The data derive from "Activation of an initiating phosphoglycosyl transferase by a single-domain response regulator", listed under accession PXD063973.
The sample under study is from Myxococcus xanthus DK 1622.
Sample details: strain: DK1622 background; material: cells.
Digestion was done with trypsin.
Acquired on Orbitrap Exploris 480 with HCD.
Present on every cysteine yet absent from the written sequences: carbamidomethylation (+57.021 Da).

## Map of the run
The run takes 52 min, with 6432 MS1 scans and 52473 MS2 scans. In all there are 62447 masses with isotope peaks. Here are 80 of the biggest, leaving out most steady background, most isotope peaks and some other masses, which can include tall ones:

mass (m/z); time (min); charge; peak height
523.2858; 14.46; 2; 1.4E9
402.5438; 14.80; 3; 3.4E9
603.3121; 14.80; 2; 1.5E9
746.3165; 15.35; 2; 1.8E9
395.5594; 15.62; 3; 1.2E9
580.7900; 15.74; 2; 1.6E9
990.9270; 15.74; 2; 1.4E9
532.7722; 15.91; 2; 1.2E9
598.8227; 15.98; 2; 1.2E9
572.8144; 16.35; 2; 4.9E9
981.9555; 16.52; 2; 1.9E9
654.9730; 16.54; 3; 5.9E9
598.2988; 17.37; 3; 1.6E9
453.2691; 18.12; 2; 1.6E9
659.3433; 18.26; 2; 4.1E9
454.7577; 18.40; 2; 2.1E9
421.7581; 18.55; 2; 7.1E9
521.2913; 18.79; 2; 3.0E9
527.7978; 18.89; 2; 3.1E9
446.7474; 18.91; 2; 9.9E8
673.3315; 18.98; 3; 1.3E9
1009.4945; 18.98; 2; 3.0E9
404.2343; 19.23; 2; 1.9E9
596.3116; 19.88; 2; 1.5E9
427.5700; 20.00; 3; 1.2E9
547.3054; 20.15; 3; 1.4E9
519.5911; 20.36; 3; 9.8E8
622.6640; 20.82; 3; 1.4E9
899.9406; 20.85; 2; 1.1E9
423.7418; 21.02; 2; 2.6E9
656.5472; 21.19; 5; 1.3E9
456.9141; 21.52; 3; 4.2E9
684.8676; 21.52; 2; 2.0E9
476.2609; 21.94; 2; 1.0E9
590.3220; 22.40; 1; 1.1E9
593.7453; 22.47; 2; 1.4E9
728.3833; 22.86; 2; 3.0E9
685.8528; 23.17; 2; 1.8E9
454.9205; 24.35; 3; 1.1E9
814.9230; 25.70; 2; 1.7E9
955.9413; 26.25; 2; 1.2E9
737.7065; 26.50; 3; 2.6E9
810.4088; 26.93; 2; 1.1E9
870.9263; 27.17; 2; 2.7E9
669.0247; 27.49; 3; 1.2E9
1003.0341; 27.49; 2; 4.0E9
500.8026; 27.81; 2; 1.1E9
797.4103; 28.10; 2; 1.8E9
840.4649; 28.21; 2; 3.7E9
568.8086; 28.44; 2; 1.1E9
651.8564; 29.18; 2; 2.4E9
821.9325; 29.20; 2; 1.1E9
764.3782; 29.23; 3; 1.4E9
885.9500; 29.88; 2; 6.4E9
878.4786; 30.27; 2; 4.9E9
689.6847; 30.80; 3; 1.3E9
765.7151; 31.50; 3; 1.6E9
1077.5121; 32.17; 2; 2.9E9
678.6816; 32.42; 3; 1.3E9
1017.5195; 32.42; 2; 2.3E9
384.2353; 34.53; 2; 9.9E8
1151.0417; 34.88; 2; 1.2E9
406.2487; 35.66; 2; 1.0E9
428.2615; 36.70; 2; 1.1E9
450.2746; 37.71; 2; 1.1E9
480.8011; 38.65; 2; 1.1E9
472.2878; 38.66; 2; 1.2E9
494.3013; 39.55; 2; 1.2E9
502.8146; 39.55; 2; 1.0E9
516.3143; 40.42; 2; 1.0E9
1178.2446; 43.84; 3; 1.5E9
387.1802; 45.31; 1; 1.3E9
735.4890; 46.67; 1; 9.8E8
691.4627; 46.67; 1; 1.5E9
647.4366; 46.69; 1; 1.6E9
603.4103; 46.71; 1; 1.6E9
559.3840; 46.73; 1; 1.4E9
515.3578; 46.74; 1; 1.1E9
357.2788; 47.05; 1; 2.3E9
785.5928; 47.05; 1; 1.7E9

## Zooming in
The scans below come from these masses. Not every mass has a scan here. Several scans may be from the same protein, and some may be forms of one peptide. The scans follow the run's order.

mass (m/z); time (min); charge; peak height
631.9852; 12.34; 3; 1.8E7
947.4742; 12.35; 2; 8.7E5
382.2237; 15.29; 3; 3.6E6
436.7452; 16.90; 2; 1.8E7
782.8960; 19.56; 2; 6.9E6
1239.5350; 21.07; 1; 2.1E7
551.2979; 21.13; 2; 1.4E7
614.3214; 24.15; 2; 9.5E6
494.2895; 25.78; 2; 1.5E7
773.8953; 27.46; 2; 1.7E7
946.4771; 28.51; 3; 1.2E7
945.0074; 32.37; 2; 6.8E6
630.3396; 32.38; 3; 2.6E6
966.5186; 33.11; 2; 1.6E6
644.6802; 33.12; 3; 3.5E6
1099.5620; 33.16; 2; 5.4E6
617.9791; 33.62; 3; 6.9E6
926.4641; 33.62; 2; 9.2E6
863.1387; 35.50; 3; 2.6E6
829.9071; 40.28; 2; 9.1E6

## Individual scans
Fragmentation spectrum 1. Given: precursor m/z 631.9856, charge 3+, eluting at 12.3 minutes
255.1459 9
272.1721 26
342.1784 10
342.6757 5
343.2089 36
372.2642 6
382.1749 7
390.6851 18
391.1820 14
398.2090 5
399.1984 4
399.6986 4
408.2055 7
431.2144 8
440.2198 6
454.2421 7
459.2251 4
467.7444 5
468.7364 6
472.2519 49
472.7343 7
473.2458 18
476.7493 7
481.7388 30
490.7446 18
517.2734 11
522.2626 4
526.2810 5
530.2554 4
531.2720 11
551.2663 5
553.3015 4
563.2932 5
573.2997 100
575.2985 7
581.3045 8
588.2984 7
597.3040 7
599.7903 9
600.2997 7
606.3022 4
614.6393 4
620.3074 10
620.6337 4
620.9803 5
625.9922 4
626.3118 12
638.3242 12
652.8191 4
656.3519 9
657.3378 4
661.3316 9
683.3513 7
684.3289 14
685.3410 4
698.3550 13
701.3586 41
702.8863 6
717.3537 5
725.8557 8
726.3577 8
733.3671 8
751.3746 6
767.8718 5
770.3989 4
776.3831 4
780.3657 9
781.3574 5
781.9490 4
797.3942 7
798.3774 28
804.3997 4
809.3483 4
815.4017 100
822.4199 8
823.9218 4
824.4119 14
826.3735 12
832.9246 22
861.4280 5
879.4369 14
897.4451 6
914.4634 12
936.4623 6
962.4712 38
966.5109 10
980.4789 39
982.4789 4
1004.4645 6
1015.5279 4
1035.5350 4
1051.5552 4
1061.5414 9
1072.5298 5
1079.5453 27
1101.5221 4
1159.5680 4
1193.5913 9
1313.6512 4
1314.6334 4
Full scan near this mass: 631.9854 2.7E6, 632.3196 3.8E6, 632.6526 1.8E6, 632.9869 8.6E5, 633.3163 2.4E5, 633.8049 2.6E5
Rank 1: TQLTHGPSGTVNQTEAPR
Confidence: very high, 99%
From: OsmC/Ohr family protein (MXAN_2740, Q1D8R6)
Peak identities: 255.1459 = y2-NH3, 272.1721 = y2, 342.1784 = y6-H2O^2, 342.6757 = y6-NH3^2, 343.2089 = y3, 399.1984 = y7-H2O^2, 399.6986 = y7-NH3^2, 408.2055 = y7^2, 431.2144 = b9-H2O^2, 440.2198 = b9^2, 454.2421 = y4-H2O, 472.2519 = y4, 481.7388 = b10-H2O^2, 490.7446 = b10^2, 531.2720 = b11-H2O^2, 563.2932 = b5-H2O, 573.2997 = y5, 581.3045 = b5, 588.2984 = b12-H2O^2, 597.3040 = b12^2, 620.3074 = b6-H2O, 625.9922 = prec-H2O^3, 626.3118 = prec-NH3^3, 638.3242 = b6, 652.8191 = b13-NH3^2, 657.3378 = y13^2, 661.3316 = b13^2, 683.3513 = y6-H2O, 684.3289 = y6-NH3, 701.3586 = y6, 725.8557 = y14^2, 726.3577 = y14^2+i, 767.8718 = b15-NH3^2, 776.3831 = b15^2, 797.3942 = y7-H2O, 798.3774 = y7-NH3, 804.3997 = b8-H2O, 815.4017 = y7, 822.4199 = b8, 823.9218 = y16-H2O^2, 824.4119 = y16-NH3^2, 832.9246 = y16^2, 861.4280 = b9-H2O, 879.4369 = b9, 897.4451 = y8-NH3, 914.4634 = y8, 962.4712 = b10-H2O, 980.4789 = b10, 1015.5279 = y9, 1051.5552 = a11, 1061.5414 = b11-H2O, 1072.5298 = y10, 1079.5453 = b11, 1159.5680 = y11, 1193.5913 = b12, 1313.6512 = y13

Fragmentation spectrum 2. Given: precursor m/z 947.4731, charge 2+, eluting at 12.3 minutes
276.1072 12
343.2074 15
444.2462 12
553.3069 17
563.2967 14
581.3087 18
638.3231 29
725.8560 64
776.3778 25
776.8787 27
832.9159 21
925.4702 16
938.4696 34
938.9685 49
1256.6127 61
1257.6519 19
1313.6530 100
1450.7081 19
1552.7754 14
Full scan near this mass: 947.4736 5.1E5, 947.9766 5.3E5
The same neutral mass as scan 1, in a different charge state and at about the same time. The peaks in common include that scan's b5, b6, b15^2, y3, y13, y14^2 and y16^2.
Rank 1: TQLTHGPSGTVNQTEAPR
Confidence: high, 90%
From: OsmC/Ohr family protein (MXAN_2740, Q1D8R6)
Peak identities: 343.2074 = y3, 444.2462 = b4, 553.3069 = a5, 563.2967 = b5-H2O, 581.3087 = b5, 638.3231 = b6, 725.8560 = y14^2, 776.3778 = b15^2, 776.8787 = b15^2+i, 832.9159 = y16^2, 938.4696 = prec-H2O^2, 938.9685 = prec-NH3^2, 1256.6127 = y12, 1313.6530 = y13, 1450.7081 = y14

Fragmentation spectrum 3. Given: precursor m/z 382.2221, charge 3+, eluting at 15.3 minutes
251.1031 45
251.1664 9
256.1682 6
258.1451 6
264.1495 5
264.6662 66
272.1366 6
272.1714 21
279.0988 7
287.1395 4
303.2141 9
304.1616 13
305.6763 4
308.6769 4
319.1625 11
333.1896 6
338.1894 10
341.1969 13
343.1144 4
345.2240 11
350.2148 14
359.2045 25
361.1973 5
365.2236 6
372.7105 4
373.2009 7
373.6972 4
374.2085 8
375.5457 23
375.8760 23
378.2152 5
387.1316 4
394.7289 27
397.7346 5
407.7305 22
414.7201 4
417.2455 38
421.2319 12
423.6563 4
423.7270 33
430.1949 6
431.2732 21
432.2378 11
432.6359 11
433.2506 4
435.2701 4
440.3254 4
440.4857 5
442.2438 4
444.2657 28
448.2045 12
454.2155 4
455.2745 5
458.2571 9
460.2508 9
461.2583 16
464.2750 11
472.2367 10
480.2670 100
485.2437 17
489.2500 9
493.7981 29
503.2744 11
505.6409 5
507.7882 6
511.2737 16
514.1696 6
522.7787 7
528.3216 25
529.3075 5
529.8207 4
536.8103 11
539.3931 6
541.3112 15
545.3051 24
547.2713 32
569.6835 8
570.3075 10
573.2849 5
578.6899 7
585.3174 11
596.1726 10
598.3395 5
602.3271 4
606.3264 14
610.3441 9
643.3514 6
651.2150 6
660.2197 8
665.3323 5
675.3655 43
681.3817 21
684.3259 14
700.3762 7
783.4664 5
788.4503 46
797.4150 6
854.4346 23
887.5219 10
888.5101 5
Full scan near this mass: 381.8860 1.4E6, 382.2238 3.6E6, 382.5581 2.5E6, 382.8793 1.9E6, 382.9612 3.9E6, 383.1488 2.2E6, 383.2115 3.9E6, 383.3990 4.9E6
Rank 1: SAVVLKVEDGK
Confidence: very high, 99%
From: Branched chain amino acid ABC transporter, periplasmic amino acid-binding protein (MXAN_6665, Q1CXU1)
Peak identities: 258.1451 = b3, 319.1625 = y3, 338.1894 = y6^2, 394.7289 = y7^2, 430.1949 = y4-H2O, 440.3254 = int VVLK, 444.2657 = y8^2, 448.2045 = y4, 493.7981 = y9^2, 547.2713 = y5, 675.3655 = y6, 788.4503 = y7, 887.5219 = y8

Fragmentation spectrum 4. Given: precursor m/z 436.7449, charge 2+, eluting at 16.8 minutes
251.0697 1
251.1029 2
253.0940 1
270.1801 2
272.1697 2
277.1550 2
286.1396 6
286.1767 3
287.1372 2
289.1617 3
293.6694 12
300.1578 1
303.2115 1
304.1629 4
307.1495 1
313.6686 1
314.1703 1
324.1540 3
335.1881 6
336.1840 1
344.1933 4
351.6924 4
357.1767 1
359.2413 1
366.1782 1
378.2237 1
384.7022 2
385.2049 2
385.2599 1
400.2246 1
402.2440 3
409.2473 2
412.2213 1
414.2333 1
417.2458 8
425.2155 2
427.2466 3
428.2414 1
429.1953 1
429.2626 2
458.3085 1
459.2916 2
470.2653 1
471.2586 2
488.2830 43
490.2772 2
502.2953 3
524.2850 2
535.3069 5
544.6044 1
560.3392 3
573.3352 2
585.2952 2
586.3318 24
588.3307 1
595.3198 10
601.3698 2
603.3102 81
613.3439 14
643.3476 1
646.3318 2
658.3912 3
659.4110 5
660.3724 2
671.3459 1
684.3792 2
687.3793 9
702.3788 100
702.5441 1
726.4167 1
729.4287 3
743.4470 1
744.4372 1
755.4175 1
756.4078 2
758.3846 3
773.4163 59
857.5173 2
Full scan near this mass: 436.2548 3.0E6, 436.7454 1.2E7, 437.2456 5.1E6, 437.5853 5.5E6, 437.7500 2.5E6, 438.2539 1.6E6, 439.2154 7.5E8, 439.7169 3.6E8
Rank 1: VAVDALER
Confidence: very high, 99%
From: Branched chain amino acid ABC transporter, periplasmic amino acid-binding protein (MXAN_6665, Q1CXU1)
Peak identities: 270.1801 = b3, 286.1396 = int AVD, 287.1372 = y2-NH3, 300.1578 = int DAL, 304.1629 = y2, 351.6924 = y6^2, 357.1767 = int AVDA, 385.2049 = b4, 417.2458 = y3, 429.1953 = int DALE, 471.2586 = y4-NH3, 488.2830 = y4, 585.2952 = y5-H2O, 603.3102 = y5, 702.3788 = y6, 773.4163 = y7
Likely co-fragmented peptide: VDVTVNVK/2 at m/z 437.26, with 314.1703 = b3, 459.2916 = y4, 560.3392 = y5, 659.4110 = y6

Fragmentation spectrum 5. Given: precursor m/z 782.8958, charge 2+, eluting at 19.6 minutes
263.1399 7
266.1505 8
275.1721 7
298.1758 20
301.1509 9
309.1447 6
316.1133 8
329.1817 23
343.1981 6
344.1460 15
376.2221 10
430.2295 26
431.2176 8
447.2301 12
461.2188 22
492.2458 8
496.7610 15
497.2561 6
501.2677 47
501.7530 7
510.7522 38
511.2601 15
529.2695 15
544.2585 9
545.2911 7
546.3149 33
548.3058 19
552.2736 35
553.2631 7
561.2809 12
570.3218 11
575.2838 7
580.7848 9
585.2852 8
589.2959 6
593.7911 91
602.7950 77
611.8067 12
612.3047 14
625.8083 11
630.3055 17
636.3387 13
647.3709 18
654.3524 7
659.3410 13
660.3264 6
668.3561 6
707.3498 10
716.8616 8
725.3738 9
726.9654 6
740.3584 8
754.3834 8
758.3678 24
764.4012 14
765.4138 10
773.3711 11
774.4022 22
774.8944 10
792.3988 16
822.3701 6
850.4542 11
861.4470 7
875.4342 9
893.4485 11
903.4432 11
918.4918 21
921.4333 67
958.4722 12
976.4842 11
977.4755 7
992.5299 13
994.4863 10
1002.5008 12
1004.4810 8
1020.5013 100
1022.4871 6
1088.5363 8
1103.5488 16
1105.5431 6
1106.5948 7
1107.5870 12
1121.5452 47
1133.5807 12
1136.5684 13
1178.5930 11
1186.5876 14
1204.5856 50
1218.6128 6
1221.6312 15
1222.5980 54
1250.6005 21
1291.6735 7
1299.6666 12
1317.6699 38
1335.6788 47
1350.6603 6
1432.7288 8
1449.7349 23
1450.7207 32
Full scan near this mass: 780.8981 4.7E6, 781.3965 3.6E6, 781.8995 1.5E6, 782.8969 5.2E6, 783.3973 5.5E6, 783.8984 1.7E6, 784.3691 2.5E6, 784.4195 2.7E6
Rank 1: VEDGKTQYVTTINP
Confidence: very high, 99%
From: Branched chain amino acid ABC transporter, periplasmic amino acid-binding protein (MXAN_6665, Q1CXU1)
Peak identities: 263.1399 = int YV, 301.1509 = int DGK, 329.1817 = int TIN, 343.1981 = y3, 344.1460 = b3, 430.2295 = int TTIN, 461.2188 = b8^2, 492.2458 = int TQYV, 501.2677 = a5, 501.7530 = b9-H2O^2, 510.7522 = b9^2, 511.2601 = b5-H2O, 529.2695 = b5, 545.2911 = y5, 552.2736 = b10-H2O^2, 561.2809 = b10^2, 602.7950 = b11-H2O^2, 611.8067 = b11^2, 612.3047 = b6-H2O, 630.3055 = b6, 659.3410 = b12-H2O^2, 660.3264 = y12-NH3^2, 668.3561 = b12^2, 716.8616 = b13-NH3^2, 725.3738 = b13^2, 740.3584 = b7-H2O, 758.3678 = b7, 921.4333 = b8, 1002.5008 = b9-H2O, 1020.5013 = b9, 1103.5488 = b10-H2O, 1121.5452 = b10, 1204.5856 = b11-H2O, 1221.6312 = y11, 1222.5980 = b11, 1317.6699 = b12-H2O, 1335.6788 = b12, 1449.7349 = b13

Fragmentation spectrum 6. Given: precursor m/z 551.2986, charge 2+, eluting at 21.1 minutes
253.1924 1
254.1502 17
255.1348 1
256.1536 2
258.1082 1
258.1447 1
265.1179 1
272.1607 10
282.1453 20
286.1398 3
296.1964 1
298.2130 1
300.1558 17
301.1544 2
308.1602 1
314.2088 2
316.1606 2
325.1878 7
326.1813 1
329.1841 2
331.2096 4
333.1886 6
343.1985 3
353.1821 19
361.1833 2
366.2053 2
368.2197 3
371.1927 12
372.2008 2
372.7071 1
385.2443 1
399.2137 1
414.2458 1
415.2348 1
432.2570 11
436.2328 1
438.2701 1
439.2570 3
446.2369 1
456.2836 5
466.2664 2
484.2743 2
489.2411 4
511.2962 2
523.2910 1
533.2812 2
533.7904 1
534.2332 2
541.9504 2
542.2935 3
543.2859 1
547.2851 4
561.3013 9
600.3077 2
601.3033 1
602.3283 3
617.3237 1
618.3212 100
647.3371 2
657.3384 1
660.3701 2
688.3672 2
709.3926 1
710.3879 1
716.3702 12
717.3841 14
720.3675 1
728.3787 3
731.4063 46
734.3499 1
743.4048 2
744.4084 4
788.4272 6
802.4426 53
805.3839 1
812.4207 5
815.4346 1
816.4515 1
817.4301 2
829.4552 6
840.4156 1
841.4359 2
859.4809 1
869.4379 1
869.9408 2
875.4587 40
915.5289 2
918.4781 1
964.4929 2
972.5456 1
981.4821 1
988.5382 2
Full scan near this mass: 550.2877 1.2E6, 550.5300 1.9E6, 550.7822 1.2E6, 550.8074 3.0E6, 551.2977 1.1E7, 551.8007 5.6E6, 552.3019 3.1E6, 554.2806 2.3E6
Rank 1: EGIALGEVSAR
Confidence: very high, 99%
From: OsmC/Ohr family protein (MXAN_2740, Q1D8R6)
Peak identities: 258.1447 = int VSA, 272.1607 = a3, 282.1453 = b3-H2O, 286.1398 = int GEV, 298.2130 = int IAL, 300.1558 = b3, 301.1544 = y6-NH3^2, 316.1606 = y3-NH3, 333.1886 = y3, 343.1985 = a4, 353.1821 = b4-H2O, 366.2053 = y7^2, 371.1927 = b4, 414.2458 = y4-H2O, 415.2348 = y4-NH3, 432.2570 = y4, 456.2836 = a5, 466.2664 = b5-H2O, 484.2743 = b5, 523.2910 = b6-H2O, 542.2935 = prec-H2O^2, 543.2859 = y5-H2O, 561.3013 = y5, 600.3077 = y6-H2O, 618.3212 = y6, 731.4063 = y7, 802.4426 = y8, 915.5289 = y9, 972.5456 = y10
Likely co-fragmented peptide: TGLINIQGER/2 at m/z 550.81, with 361.1833 = y3, 385.2443 = b4, 489.2411 = y4, 602.3283 = y5, 716.3702 = y6, 829.4552 = y7

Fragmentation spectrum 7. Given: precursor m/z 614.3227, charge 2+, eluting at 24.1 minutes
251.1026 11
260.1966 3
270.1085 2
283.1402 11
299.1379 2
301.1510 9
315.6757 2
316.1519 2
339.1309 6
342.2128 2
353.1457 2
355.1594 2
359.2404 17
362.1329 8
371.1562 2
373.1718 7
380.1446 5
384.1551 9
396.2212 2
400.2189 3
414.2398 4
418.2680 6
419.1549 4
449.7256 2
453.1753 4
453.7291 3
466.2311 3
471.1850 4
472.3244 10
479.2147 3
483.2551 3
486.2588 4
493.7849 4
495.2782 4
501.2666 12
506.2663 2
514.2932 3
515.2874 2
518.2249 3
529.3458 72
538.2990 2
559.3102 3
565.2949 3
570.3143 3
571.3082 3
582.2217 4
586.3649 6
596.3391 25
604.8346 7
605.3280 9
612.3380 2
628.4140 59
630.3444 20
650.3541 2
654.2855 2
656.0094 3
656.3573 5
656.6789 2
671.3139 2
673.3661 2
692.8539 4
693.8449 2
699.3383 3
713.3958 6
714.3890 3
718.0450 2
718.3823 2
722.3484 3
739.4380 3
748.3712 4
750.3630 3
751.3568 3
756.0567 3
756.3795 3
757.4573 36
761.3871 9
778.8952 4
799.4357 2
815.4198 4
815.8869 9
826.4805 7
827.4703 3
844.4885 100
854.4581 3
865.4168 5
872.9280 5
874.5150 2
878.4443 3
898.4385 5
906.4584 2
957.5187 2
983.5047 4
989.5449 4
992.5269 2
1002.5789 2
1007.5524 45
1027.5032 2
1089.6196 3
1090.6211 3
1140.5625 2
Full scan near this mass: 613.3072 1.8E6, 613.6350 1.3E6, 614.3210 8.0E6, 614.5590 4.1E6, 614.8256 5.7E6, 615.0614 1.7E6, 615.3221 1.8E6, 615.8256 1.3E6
Rank 1: GYYSEVGIIAR
Confidence: very high, 99%
From: Branched chain amino acid ABC transporter, periplasmic amino acid-binding protein (MXAN_6665, Q1CXU1)
Peak identities: 251.1026 = int YS, 316.1519 = int SEV, 342.2128 = y3-NH3, 359.2404 = y3, 362.1329 = int YSE-H2O, 373.1718 = int SEVG, 380.1446 = int YSE, 384.1551 = b3, 453.1753 = b4-H2O, 471.1850 = b4, 472.3244 = y4, 479.2147 = int YSEV, 495.2782 = y9-H2O^2, 529.3458 = y5, 582.2217 = b5-H2O, 628.4140 = y6, 757.4573 = y7, 826.4805 = y8-H2O, 827.4703 = y8-NH3, 844.4885 = y8, 989.5449 = y9-H2O, 1007.5524 = y9

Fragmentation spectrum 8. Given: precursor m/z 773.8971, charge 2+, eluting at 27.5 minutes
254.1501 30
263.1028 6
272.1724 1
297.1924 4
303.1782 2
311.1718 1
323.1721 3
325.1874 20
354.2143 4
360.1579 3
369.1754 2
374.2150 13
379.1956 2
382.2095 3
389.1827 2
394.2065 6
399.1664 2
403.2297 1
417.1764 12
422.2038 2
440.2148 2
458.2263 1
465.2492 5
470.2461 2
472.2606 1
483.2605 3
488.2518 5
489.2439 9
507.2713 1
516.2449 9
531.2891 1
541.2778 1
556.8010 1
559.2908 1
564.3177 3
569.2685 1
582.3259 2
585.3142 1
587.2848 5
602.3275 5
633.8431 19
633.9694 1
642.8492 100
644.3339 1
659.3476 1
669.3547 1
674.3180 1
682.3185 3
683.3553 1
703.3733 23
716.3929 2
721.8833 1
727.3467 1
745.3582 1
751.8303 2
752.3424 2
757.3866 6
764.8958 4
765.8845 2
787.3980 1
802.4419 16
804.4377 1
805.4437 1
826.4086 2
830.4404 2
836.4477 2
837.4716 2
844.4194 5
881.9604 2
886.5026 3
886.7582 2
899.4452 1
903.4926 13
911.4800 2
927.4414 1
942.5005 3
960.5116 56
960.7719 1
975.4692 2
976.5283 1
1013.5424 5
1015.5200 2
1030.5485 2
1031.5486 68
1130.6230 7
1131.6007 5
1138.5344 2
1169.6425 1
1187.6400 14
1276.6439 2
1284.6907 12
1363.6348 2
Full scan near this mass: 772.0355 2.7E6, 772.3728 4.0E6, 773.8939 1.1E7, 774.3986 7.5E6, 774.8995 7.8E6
Rank 1: DFPGVAGTVTLDAQR
Confidence: very high, 99%
From: Branched chain amino acid ABC transporter, periplasmic amino acid-binding protein (MXAN_6665, Q1CXU1)
Peak identities: 254.1501 = int PGV, 263.1028 = b2, 303.1782 = y2, 325.1874 = int PGVA, 360.1579 = b3, 374.2150 = y3, 382.2095 = int PGVAG, 389.1827 = a4, 399.1664 = b4-H2O, 417.1764 = b4, 488.2518 = a5, 489.2439 = y4, 507.2713 = y10-H2O^2, 516.2449 = b5, 556.8010 = y11-H2O^2, 559.2908 = a6, 569.2685 = b6-H2O, 585.3142 = y12-H2O^2, 587.2848 = b6, 602.3275 = y5, 633.8431 = y13-H2O^2, 642.8492 = y13^2, 703.3733 = y6, 727.3467 = b8-H2O, 745.3582 = b8, 764.8958 = prec-H2O^2, 802.4419 = y7, 826.4086 = b9-H2O, 844.4194 = b9, 903.4926 = y8, 942.5005 = y9-H2O, 960.5116 = y9, 1013.5424 = y10-H2O, 1031.5486 = y10, 1130.6230 = y11, 1187.6400 = y12, 1284.6907 = y13

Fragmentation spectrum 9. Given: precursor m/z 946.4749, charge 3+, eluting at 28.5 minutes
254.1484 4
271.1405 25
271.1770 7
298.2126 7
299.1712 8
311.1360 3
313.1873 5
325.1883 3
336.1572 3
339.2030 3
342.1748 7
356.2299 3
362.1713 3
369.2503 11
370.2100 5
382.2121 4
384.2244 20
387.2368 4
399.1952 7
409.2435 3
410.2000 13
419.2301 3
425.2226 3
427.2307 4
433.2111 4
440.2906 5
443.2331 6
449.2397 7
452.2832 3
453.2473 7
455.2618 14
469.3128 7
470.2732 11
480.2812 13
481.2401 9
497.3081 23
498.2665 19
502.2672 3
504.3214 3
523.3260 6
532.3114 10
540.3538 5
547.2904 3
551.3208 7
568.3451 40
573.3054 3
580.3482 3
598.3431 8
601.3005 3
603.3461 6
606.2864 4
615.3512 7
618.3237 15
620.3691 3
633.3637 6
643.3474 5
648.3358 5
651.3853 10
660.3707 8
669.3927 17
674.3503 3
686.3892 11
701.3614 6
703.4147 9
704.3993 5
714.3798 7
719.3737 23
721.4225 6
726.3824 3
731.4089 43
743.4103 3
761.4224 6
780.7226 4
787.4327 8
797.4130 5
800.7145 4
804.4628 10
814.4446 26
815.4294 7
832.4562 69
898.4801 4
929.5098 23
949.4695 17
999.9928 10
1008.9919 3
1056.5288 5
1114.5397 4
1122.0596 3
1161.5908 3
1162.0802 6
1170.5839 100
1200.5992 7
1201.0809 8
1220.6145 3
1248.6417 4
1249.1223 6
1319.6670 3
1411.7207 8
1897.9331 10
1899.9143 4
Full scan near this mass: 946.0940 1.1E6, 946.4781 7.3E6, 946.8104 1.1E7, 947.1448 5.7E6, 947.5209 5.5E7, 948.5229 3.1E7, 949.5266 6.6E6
Rank 1: AQAAGVPMITPSSTNPTVTDKGDYIFR
Confidence: very high, 99%
From: Branched chain amino acid ABC transporter, periplasmic amino acid-binding protein (MXAN_6665, Q1CXU1)
Peak identities: 254.1484 = int GVP, 271.1405 = b3, 299.1712 = int AAGV, 325.1883 = int AGVP, 342.1748 = b4, 399.1952 = b5, 443.2331 = int PMIT, 470.2732 = a6, 481.2401 = b6-NH3, 498.2665 = b6, 598.3431 = y4, 898.4801 = y7, 949.4695 = y17^2, 999.9928 = y18^2, 1056.5288 = y19^2, 1114.5397 = y9, 1122.0596 = y20^2, 1161.5908 = y21-H2O^2, 1162.0802 = y21-NH3^2, 1170.5839 = y21^2, 1248.6417 = y23^2, 1319.6670 = y25^2, 1411.7207 = y12, 1897.9331 = y17

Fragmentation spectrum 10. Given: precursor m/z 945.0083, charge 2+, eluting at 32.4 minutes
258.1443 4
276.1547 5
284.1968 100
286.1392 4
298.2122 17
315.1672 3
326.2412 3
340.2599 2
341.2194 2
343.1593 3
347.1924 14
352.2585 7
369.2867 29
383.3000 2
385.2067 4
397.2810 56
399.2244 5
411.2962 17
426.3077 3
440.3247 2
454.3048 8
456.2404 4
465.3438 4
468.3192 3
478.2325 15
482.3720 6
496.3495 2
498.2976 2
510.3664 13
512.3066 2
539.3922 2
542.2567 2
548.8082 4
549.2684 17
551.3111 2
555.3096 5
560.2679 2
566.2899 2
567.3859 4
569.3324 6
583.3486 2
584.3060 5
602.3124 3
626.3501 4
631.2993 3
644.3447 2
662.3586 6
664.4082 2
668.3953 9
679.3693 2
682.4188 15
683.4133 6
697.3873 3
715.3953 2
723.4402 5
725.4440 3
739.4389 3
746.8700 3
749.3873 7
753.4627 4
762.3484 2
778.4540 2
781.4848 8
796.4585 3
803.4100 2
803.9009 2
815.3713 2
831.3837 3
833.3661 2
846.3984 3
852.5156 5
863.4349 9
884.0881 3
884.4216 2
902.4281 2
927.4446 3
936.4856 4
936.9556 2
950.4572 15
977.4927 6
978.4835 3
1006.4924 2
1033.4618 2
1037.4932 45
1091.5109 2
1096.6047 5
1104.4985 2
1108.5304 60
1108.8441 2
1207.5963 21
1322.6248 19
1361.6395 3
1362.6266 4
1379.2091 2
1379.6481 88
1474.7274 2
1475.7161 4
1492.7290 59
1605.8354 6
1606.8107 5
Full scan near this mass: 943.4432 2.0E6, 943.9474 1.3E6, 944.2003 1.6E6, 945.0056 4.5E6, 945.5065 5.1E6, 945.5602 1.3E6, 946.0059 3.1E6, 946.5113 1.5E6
Rank 1: VALILGDVASSNSLAMAEK
Confidence: very high, 99%
From: Branched chain amino acid ABC transporter, periplasmic amino acid-binding protein (MXAN_6665, Q1CXU1)
Peak identities: 258.1443 = y2-H2O, 276.1547 = y2, 284.1968 = b3, 286.1392 = int LGD, 298.2122 = int ALI, 315.1672 = int NSL, 340.2599 = int LIL, 343.1593 = int GDVA, 347.1924 = y3, 369.2867 = a4, 385.2067 = int LGDV, 397.2810 = b4, 399.2244 = int ILGD, 411.2962 = int ALIL, 478.2325 = y4, 482.3720 = a5, 510.3664 = b5, 539.3922 = a6, 549.2684 = y5, 567.3859 = b6, 644.3447 = y6-H2O, 662.3586 = y6, 664.4082 = b7-H2O, 682.4188 = b7, 746.8700 = y15^2, 749.3873 = y7, 781.4848 = b8, 803.4100 = y16^2, 846.3984 = y8-NH3, 852.5156 = b9, 863.4349 = y8, 936.4856 = prec-NH3^2, 950.4572 = y9, 1037.4932 = y10, 1091.5109 = y11-NH3, 1108.5304 = y11, 1207.5963 = y12, 1322.6248 = y13, 1361.6395 = y14-H2O, 1362.6266 = y14-NH3, 1379.6481 = y14, 1474.7274 = y15-H2O, 1475.7161 = y15-NH3, 1492.7290 = y15

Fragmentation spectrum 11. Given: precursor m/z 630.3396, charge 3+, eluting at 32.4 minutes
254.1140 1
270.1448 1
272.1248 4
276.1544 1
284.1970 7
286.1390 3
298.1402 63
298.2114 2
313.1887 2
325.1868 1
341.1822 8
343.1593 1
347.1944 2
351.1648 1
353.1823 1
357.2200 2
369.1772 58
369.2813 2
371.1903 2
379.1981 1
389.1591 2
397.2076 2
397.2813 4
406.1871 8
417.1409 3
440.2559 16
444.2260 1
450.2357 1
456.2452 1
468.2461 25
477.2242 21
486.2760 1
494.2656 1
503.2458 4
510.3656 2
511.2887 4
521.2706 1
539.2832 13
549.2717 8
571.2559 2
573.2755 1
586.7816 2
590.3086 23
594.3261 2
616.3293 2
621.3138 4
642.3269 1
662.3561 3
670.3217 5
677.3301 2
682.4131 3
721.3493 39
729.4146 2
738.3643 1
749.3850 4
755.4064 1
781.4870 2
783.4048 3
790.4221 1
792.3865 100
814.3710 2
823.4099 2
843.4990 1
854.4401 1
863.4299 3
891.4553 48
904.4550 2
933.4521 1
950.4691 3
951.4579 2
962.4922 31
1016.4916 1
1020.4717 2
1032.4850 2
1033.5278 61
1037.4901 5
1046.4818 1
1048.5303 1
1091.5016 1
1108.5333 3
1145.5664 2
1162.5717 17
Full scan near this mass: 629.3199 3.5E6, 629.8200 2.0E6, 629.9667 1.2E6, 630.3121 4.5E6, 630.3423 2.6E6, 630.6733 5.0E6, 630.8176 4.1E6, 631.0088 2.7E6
Same neutral mass as scan 10, in a different charge state and at about the same time. The peaks in common include scan 10's y3, y5, y6, y7, y8, y9, y10 and y11.
Rank 1: VALILGDVASSNSLAMAEK
Confidence: high, 90%
From: Branched chain amino acid ABC transporter, periplasmic amino acid-binding protein (MXAN_6665, Q1CXU1)
Peak identities: 276.1544 = y2, 284.1970 = b3, 347.1944 = y3, 397.2813 = b4, 510.3656 = b5, 549.2717 = y5, 662.3561 = y6, 682.4131 = b7, 738.3643 = y15-NH3^2, 749.3850 = y7, 781.4870 = b8, 863.4299 = y8, 950.4691 = y9, 1020.4717 = y10-NH3, 1037.4901 = y10, 1091.5016 = y11-NH3, 1108.5333 = y11

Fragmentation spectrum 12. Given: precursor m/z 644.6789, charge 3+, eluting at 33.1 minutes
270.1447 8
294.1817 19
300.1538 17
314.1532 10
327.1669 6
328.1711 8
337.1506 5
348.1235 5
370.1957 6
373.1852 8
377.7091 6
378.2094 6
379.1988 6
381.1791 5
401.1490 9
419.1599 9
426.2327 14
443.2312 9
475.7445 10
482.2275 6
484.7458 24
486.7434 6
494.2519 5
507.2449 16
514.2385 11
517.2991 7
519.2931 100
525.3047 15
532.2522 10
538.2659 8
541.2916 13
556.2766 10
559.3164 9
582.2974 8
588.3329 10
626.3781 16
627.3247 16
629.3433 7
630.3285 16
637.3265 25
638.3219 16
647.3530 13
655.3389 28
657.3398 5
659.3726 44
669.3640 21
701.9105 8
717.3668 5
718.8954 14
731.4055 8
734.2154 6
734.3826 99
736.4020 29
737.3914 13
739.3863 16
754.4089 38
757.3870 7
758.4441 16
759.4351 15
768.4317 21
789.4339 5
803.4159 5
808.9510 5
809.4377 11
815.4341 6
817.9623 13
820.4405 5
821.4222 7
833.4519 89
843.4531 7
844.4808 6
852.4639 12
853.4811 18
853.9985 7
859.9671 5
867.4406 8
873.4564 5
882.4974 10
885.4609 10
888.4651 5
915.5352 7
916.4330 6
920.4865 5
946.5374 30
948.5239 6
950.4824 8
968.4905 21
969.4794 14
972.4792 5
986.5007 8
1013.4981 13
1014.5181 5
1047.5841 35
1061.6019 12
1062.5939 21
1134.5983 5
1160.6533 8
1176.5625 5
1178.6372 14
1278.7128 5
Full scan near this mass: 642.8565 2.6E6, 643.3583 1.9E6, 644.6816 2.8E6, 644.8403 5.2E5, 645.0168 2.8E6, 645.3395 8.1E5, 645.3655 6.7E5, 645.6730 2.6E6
Rank 1: QTPATGVVMTLVSQPQFK
Confidence: very high, 99%
From: OsmC/Ohr family protein (MXAN_2740, Q1D8R6)
Peak identities: 270.1447 = int TPA, 294.1817 = y2, 327.1669 = b3, 373.1852 = int PQF, 381.1791 = b4-NH3, 426.2327 = int PATGV, 482.2275 = b5-NH3, 519.2931 = y4, 525.3047 = int PATGVV, 538.2659 = b6-H2O, 556.2766 = b6, 630.3285 = y5-NH3, 637.3265 = b7-H2O, 638.3219 = b7-NH3, 647.3530 = y5, 655.3389 = b7, 734.3826 = y6, 736.4020 = b8-H2O, 737.3914 = b8-NH3, 754.4089 = b8, 815.4341 = y7-H2O, 833.4519 = y7, 843.4531 = y16-NH3^2, 867.4406 = b9-H2O, 946.5374 = y8, 968.4905 = b10-H2O, 969.4794 = b10-NH3, 986.5007 = b10, 1047.5841 = y9

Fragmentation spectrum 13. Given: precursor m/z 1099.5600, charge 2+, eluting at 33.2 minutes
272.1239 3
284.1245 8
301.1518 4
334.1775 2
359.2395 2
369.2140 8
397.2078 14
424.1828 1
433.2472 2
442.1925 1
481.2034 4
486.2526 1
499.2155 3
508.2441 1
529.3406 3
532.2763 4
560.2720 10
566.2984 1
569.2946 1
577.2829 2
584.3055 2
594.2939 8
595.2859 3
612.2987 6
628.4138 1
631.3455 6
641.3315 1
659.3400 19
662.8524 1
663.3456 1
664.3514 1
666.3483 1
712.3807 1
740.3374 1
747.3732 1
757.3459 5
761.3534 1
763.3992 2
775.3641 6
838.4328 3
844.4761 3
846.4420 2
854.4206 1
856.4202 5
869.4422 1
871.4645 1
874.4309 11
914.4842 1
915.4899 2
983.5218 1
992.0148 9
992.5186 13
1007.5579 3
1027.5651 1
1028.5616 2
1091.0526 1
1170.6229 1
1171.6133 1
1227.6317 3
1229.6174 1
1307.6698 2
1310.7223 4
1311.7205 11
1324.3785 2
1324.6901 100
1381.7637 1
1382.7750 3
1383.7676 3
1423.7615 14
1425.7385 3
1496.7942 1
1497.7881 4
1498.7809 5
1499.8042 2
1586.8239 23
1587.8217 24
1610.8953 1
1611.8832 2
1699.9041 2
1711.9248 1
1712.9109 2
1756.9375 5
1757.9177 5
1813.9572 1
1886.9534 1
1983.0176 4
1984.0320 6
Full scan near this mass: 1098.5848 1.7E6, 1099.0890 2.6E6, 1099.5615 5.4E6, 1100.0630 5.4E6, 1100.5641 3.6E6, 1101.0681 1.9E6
Relative to scan 7, this peptide measures about 970.47 Da heavier. Shared peaks include scan 7's y3, y5, y6, y8 and y9.
Rank 1: SQPEGIYVPGYYSEVGIIAR
Confidence: very high, 99%
From: Branched chain amino acid ABC transporter, periplasmic amino acid-binding protein (MXAN_6665, Q1CXU1)
Peak identities: 284.1245 = int PEG, 334.1775 = int GIY, 359.2395 = y3, 397.2078 = int PEGI, 424.1828 = b4-H2O, 433.2472 = int GIYV, 442.1925 = b4, 481.2034 = b5-H2O, 499.2155 = b5, 529.3406 = y5, 560.2720 = int PEGIY, 584.3055 = a6, 594.2939 = b6-H2O, 612.2987 = b6, 628.4138 = y6, 659.3400 = int PEGIYV, 662.8524 = y12^2, 712.3807 = y13^2, 757.3459 = b7-H2O, 775.3641 = b7, 844.4761 = y8, 856.4202 = b8-H2O, 874.4309 = b8, 992.0148 = y18^2, 992.5186 = y18^2+i, 1007.5579 = y9, 1091.0526 = prec-NH3^2, 1170.6229 = y10, 1227.6317 = y11, 1307.6698 = y12-NH3, 1324.6901 = y12, 1423.7615 = y13, 1586.8239 = y14, 1587.8217 = y14+i, 1699.9041 = y15, 1756.9375 = y16, 1983.0176 = y18, 1984.0320 = y18+i

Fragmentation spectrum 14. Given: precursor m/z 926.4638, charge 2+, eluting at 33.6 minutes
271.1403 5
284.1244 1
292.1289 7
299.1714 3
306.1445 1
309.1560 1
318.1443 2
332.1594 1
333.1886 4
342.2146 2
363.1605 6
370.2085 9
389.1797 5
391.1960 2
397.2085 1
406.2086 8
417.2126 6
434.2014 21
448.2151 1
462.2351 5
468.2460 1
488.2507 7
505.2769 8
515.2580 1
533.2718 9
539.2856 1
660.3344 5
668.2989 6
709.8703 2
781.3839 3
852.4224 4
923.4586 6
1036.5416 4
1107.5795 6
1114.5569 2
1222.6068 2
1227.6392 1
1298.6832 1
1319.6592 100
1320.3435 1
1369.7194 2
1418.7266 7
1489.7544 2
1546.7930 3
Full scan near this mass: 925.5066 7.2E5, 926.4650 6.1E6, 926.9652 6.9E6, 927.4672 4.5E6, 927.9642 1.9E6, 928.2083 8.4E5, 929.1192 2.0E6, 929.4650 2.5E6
Rank 1: AAYGAVPDALAALGYDSAR
Confidence: very high, 99%
From: Branched chain amino acid ABC transporter, periplasmic amino acid-binding protein (MXAN_6665, Q1CXU1)
Peak identities: 284.1244 = int PDA, 292.1289 = int AYG, 306.1445 = b3, 333.1886 = y3, 391.1960 = int YGAV, 397.2085 = int PDAL, 406.2086 = a5, 434.2014 = b5, 448.2151 = y4, 462.2351 = y9^2, 468.2460 = int PDALA, 505.2769 = a6, 515.2580 = b6-H2O, 533.2718 = b6, 539.2856 = int PDALAA, 660.3344 = y13^2, 668.2989 = y6, 709.8703 = y14^2, 781.3839 = y7, 852.4224 = y8, 923.4586 = y9, 1036.5416 = y10, 1107.5795 = y11, 1222.6068 = y12, 1319.6592 = y13, 1418.7266 = y14, 1489.7544 = y15, 1546.7930 = y16

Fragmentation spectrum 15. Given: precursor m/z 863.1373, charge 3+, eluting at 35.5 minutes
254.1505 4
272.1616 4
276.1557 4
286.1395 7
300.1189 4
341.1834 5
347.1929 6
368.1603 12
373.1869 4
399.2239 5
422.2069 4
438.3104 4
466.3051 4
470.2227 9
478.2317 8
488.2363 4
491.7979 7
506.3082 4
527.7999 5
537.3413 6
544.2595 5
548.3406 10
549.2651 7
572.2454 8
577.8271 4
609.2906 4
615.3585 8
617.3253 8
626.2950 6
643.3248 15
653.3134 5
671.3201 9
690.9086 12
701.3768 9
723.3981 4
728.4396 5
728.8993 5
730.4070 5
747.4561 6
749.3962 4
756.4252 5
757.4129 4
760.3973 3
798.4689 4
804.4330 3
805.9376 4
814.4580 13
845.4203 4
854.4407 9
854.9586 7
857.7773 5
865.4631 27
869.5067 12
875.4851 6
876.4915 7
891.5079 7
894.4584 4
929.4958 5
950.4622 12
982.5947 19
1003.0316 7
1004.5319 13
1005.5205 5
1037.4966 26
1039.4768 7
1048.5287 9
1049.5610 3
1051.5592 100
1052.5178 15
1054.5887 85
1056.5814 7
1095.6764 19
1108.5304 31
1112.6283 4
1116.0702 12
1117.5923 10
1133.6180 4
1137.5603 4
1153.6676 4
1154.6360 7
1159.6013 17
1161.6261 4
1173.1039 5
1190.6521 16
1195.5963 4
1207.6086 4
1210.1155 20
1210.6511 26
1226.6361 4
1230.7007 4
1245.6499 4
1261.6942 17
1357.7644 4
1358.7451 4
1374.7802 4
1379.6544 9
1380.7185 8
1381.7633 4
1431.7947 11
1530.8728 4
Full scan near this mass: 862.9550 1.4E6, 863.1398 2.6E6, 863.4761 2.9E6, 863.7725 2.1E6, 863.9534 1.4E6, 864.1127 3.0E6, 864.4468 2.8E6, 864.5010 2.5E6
Relative to scan 10, the neutral mass is about 698.39 Da heavier. Shared peaks include that scan's y4, y5, y7, y9, y10, y11, y12 and y14. Moved by the same mass: scan 10's b3 to 982.5947 (b9 here), b4 to 1095.6764 (b10 here).
Rank 1: LITQDKVALILGDVASSNSLAMAEK
Confidence: very high, 99%
From: Branched chain amino acid ABC transporter, periplasmic amino acid-binding protein (MXAN_6665, Q1CXU1)
Peak identities: 276.1557 = y2, 286.1395 = int LGD, 347.1929 = y3, 399.2239 = int ILGD, 478.2317 = y4, 491.7979 = b9^2, 548.3406 = b10^2, 549.2651 = y5, 653.3134 = y13-NH3^2, 690.9086 = b13^2, 749.3962 = y7, 798.4689 = b7, 845.4203 = y8-H2O, 869.5067 = b8, 950.4622 = y9, 982.5947 = b9, 1037.4966 = y10, 1095.6764 = b10, 1108.5304 = y11, 1207.6086 = y12, 1379.6544 = y14
Likely co-fragmented peptide: VATSEPFQPLRDSLGDEGALAFIR/3 at m/z 863.78, with 272.1616 = b3, 488.2363 = b5, 506.3082 = y4, 747.4561 = y7, 876.4915 = y8, 1161.6261 = y11

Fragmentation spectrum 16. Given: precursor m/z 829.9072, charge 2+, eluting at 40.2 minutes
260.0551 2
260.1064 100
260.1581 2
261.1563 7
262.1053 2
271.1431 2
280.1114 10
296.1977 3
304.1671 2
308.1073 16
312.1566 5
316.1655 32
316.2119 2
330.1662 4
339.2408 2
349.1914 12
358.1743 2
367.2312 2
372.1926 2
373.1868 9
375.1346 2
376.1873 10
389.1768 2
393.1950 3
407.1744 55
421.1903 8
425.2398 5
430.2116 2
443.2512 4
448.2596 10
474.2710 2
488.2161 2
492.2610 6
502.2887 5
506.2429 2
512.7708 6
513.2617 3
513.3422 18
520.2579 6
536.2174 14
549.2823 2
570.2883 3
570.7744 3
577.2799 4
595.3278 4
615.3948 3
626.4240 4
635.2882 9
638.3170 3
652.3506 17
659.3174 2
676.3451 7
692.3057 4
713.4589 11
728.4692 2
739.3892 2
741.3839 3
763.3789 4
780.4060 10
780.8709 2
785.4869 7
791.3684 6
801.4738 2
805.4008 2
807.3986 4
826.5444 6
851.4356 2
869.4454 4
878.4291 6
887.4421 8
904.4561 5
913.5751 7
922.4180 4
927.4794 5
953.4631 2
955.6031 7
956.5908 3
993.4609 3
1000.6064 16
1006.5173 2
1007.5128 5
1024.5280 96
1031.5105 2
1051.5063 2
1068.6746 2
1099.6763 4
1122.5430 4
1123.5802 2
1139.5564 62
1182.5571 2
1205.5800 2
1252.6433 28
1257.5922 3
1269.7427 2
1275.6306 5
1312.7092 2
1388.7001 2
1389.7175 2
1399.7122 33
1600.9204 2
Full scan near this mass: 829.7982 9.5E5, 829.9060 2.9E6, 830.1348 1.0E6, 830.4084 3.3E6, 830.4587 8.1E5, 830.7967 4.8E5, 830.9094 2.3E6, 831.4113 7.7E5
Rank 1: VCFIDPFQGFVMAK
Confidence: very high, 99%
From: Branched chain amino acid ABC transporter, periplasmic amino acid-binding protein (MXAN_6665, Q1CXU1)
Peak identities: 260.1064 = b2, 280.1114 = int CF-CO, 304.1671 = int GFV, 308.1073 = int CF, 349.1914 = y3, 373.1868 = int PFQ, 376.1873 = int FID, 407.1744 = b3, 421.1903 = int CFI, 430.2116 = int PFQG, 448.2596 = y4, 488.2161 = int DPFQ, 512.7708 = y9^2, 520.2579 = b4, 536.2174 = int CFID, 570.2883 = y10^2, 577.2799 = int PFQGF, 595.3278 = y5, 635.2882 = b5, 652.3506 = y6, 676.3451 = int PFQGFV, 763.3789 = y7-NH3, 780.4060 = y7, 927.4794 = y8, 1007.5128 = y9-NH3, 1024.5280 = y9, 1122.5430 = y10-NH3, 1139.5564 = y10, 1252.6433 = y11, 1399.7122 = y12
Likely co-fragmented peptide: VTLSDGSVQPYAGLVSSISLPGLVK/3 at m/z 829.79, with 513.3422 = y5, 626.4240 = y6, 713.4589 = y7, 826.5444 = y8, 913.5751 = y9, 1000.6064 = y10, 1099.6763 = y11, 1275.6306 = b13, 1388.7001 = b14

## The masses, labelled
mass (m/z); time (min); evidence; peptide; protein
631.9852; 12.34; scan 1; TQLTHGPSGTVNQTEAPR; OsmC/Ohr family protein (Q1D8R6)
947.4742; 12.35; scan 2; TQLTHGPSGTVNQTEAPR; OsmC/Ohr family protein (Q1D8R6)
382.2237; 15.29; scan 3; SAVVLKVEDGK; Branched chain amino acid ABC transporter, periplasmic amino acid-binding protein (Q1CXU1)
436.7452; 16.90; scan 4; VAVDALER; Branched chain amino acid ABC transporter, periplasmic amino acid-binding protein (Q1CXU1)
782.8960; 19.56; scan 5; VEDGKTQYVTTINP; Branched chain amino acid ABC transporter, periplasmic amino acid-binding protein (Q1CXU1)
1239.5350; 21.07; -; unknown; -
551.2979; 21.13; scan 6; EGIALGEVSAR; OsmC/Ohr family protein (Q1D8R6)
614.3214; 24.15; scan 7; GYYSEVGIIAR; Branched chain amino acid ABC transporter, periplasmic amino acid-binding protein (Q1CXU1)
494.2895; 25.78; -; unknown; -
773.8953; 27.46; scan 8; DFPGVAGTVTLDAQR; Branched chain amino acid ABC transporter, periplasmic amino acid-binding protein (Q1CXU1)
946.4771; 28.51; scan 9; AQAAGVPMITPSSTNPTVTDKGDYIFR; Branched chain amino acid ABC transporter, periplasmic amino acid-binding protein (Q1CXU1)
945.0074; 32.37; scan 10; VALILGDVASSNSLAMAEK; Branched chain amino acid ABC transporter, periplasmic amino acid-binding protein (Q1CXU1)
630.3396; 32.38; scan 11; VALILGDVASSNSLAMAEK; Branched chain amino acid ABC transporter, periplasmic amino acid-binding protein (Q1CXU1)
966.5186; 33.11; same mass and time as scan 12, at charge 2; QTPATGVVMTLVSQPQFK; OsmC/Ohr family protein (Q1D8R6)
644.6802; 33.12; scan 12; QTPATGVVMTLVSQPQFK; OsmC/Ohr family protein (Q1D8R6)
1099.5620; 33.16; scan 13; SQPEGIYVPGYYSEVGIIAR; Branched chain amino acid ABC transporter, periplasmic amino acid-binding protein (Q1CXU1)
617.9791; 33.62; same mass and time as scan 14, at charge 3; AAYGAVPDALAALGYDSAR; Branched chain amino acid ABC transporter, periplasmic amino acid-binding protein (Q1CXU1)
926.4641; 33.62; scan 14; AAYGAVPDALAALGYDSAR; Branched chain amino acid ABC transporter, periplasmic amino acid-binding protein (Q1CXU1)
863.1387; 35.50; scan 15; LITQDKVALILGDVASSNSLAMAEK; Branched chain amino acid ABC transporter, periplasmic amino acid-binding protein (Q1CXU1)
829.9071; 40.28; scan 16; VCFIDPFQGFVMAK; Branched chain amino acid ABC transporter, periplasmic amino acid-binding protein (Q1CXU1)

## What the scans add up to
- Scans 1, 2, 6 and 12: 3 peptides of OsmC/Ohr family protein (MXAN_2740, Q1D8R6). These scans cover residues 5-40 and 74-84 of its 144 residues.
- Scans 3, 4, 5, 7, 8, 9, 10, 11, 13, 14, 15 and 16: 11 peptides of Branched chain amino acid ABC transporter, periplasmic amino acid-binding protein (MXAN_6665, Q1CXU1). These scans cover residues 115-180, 243-262, 319-345, 363-377 and 382-401 of its 401 residues.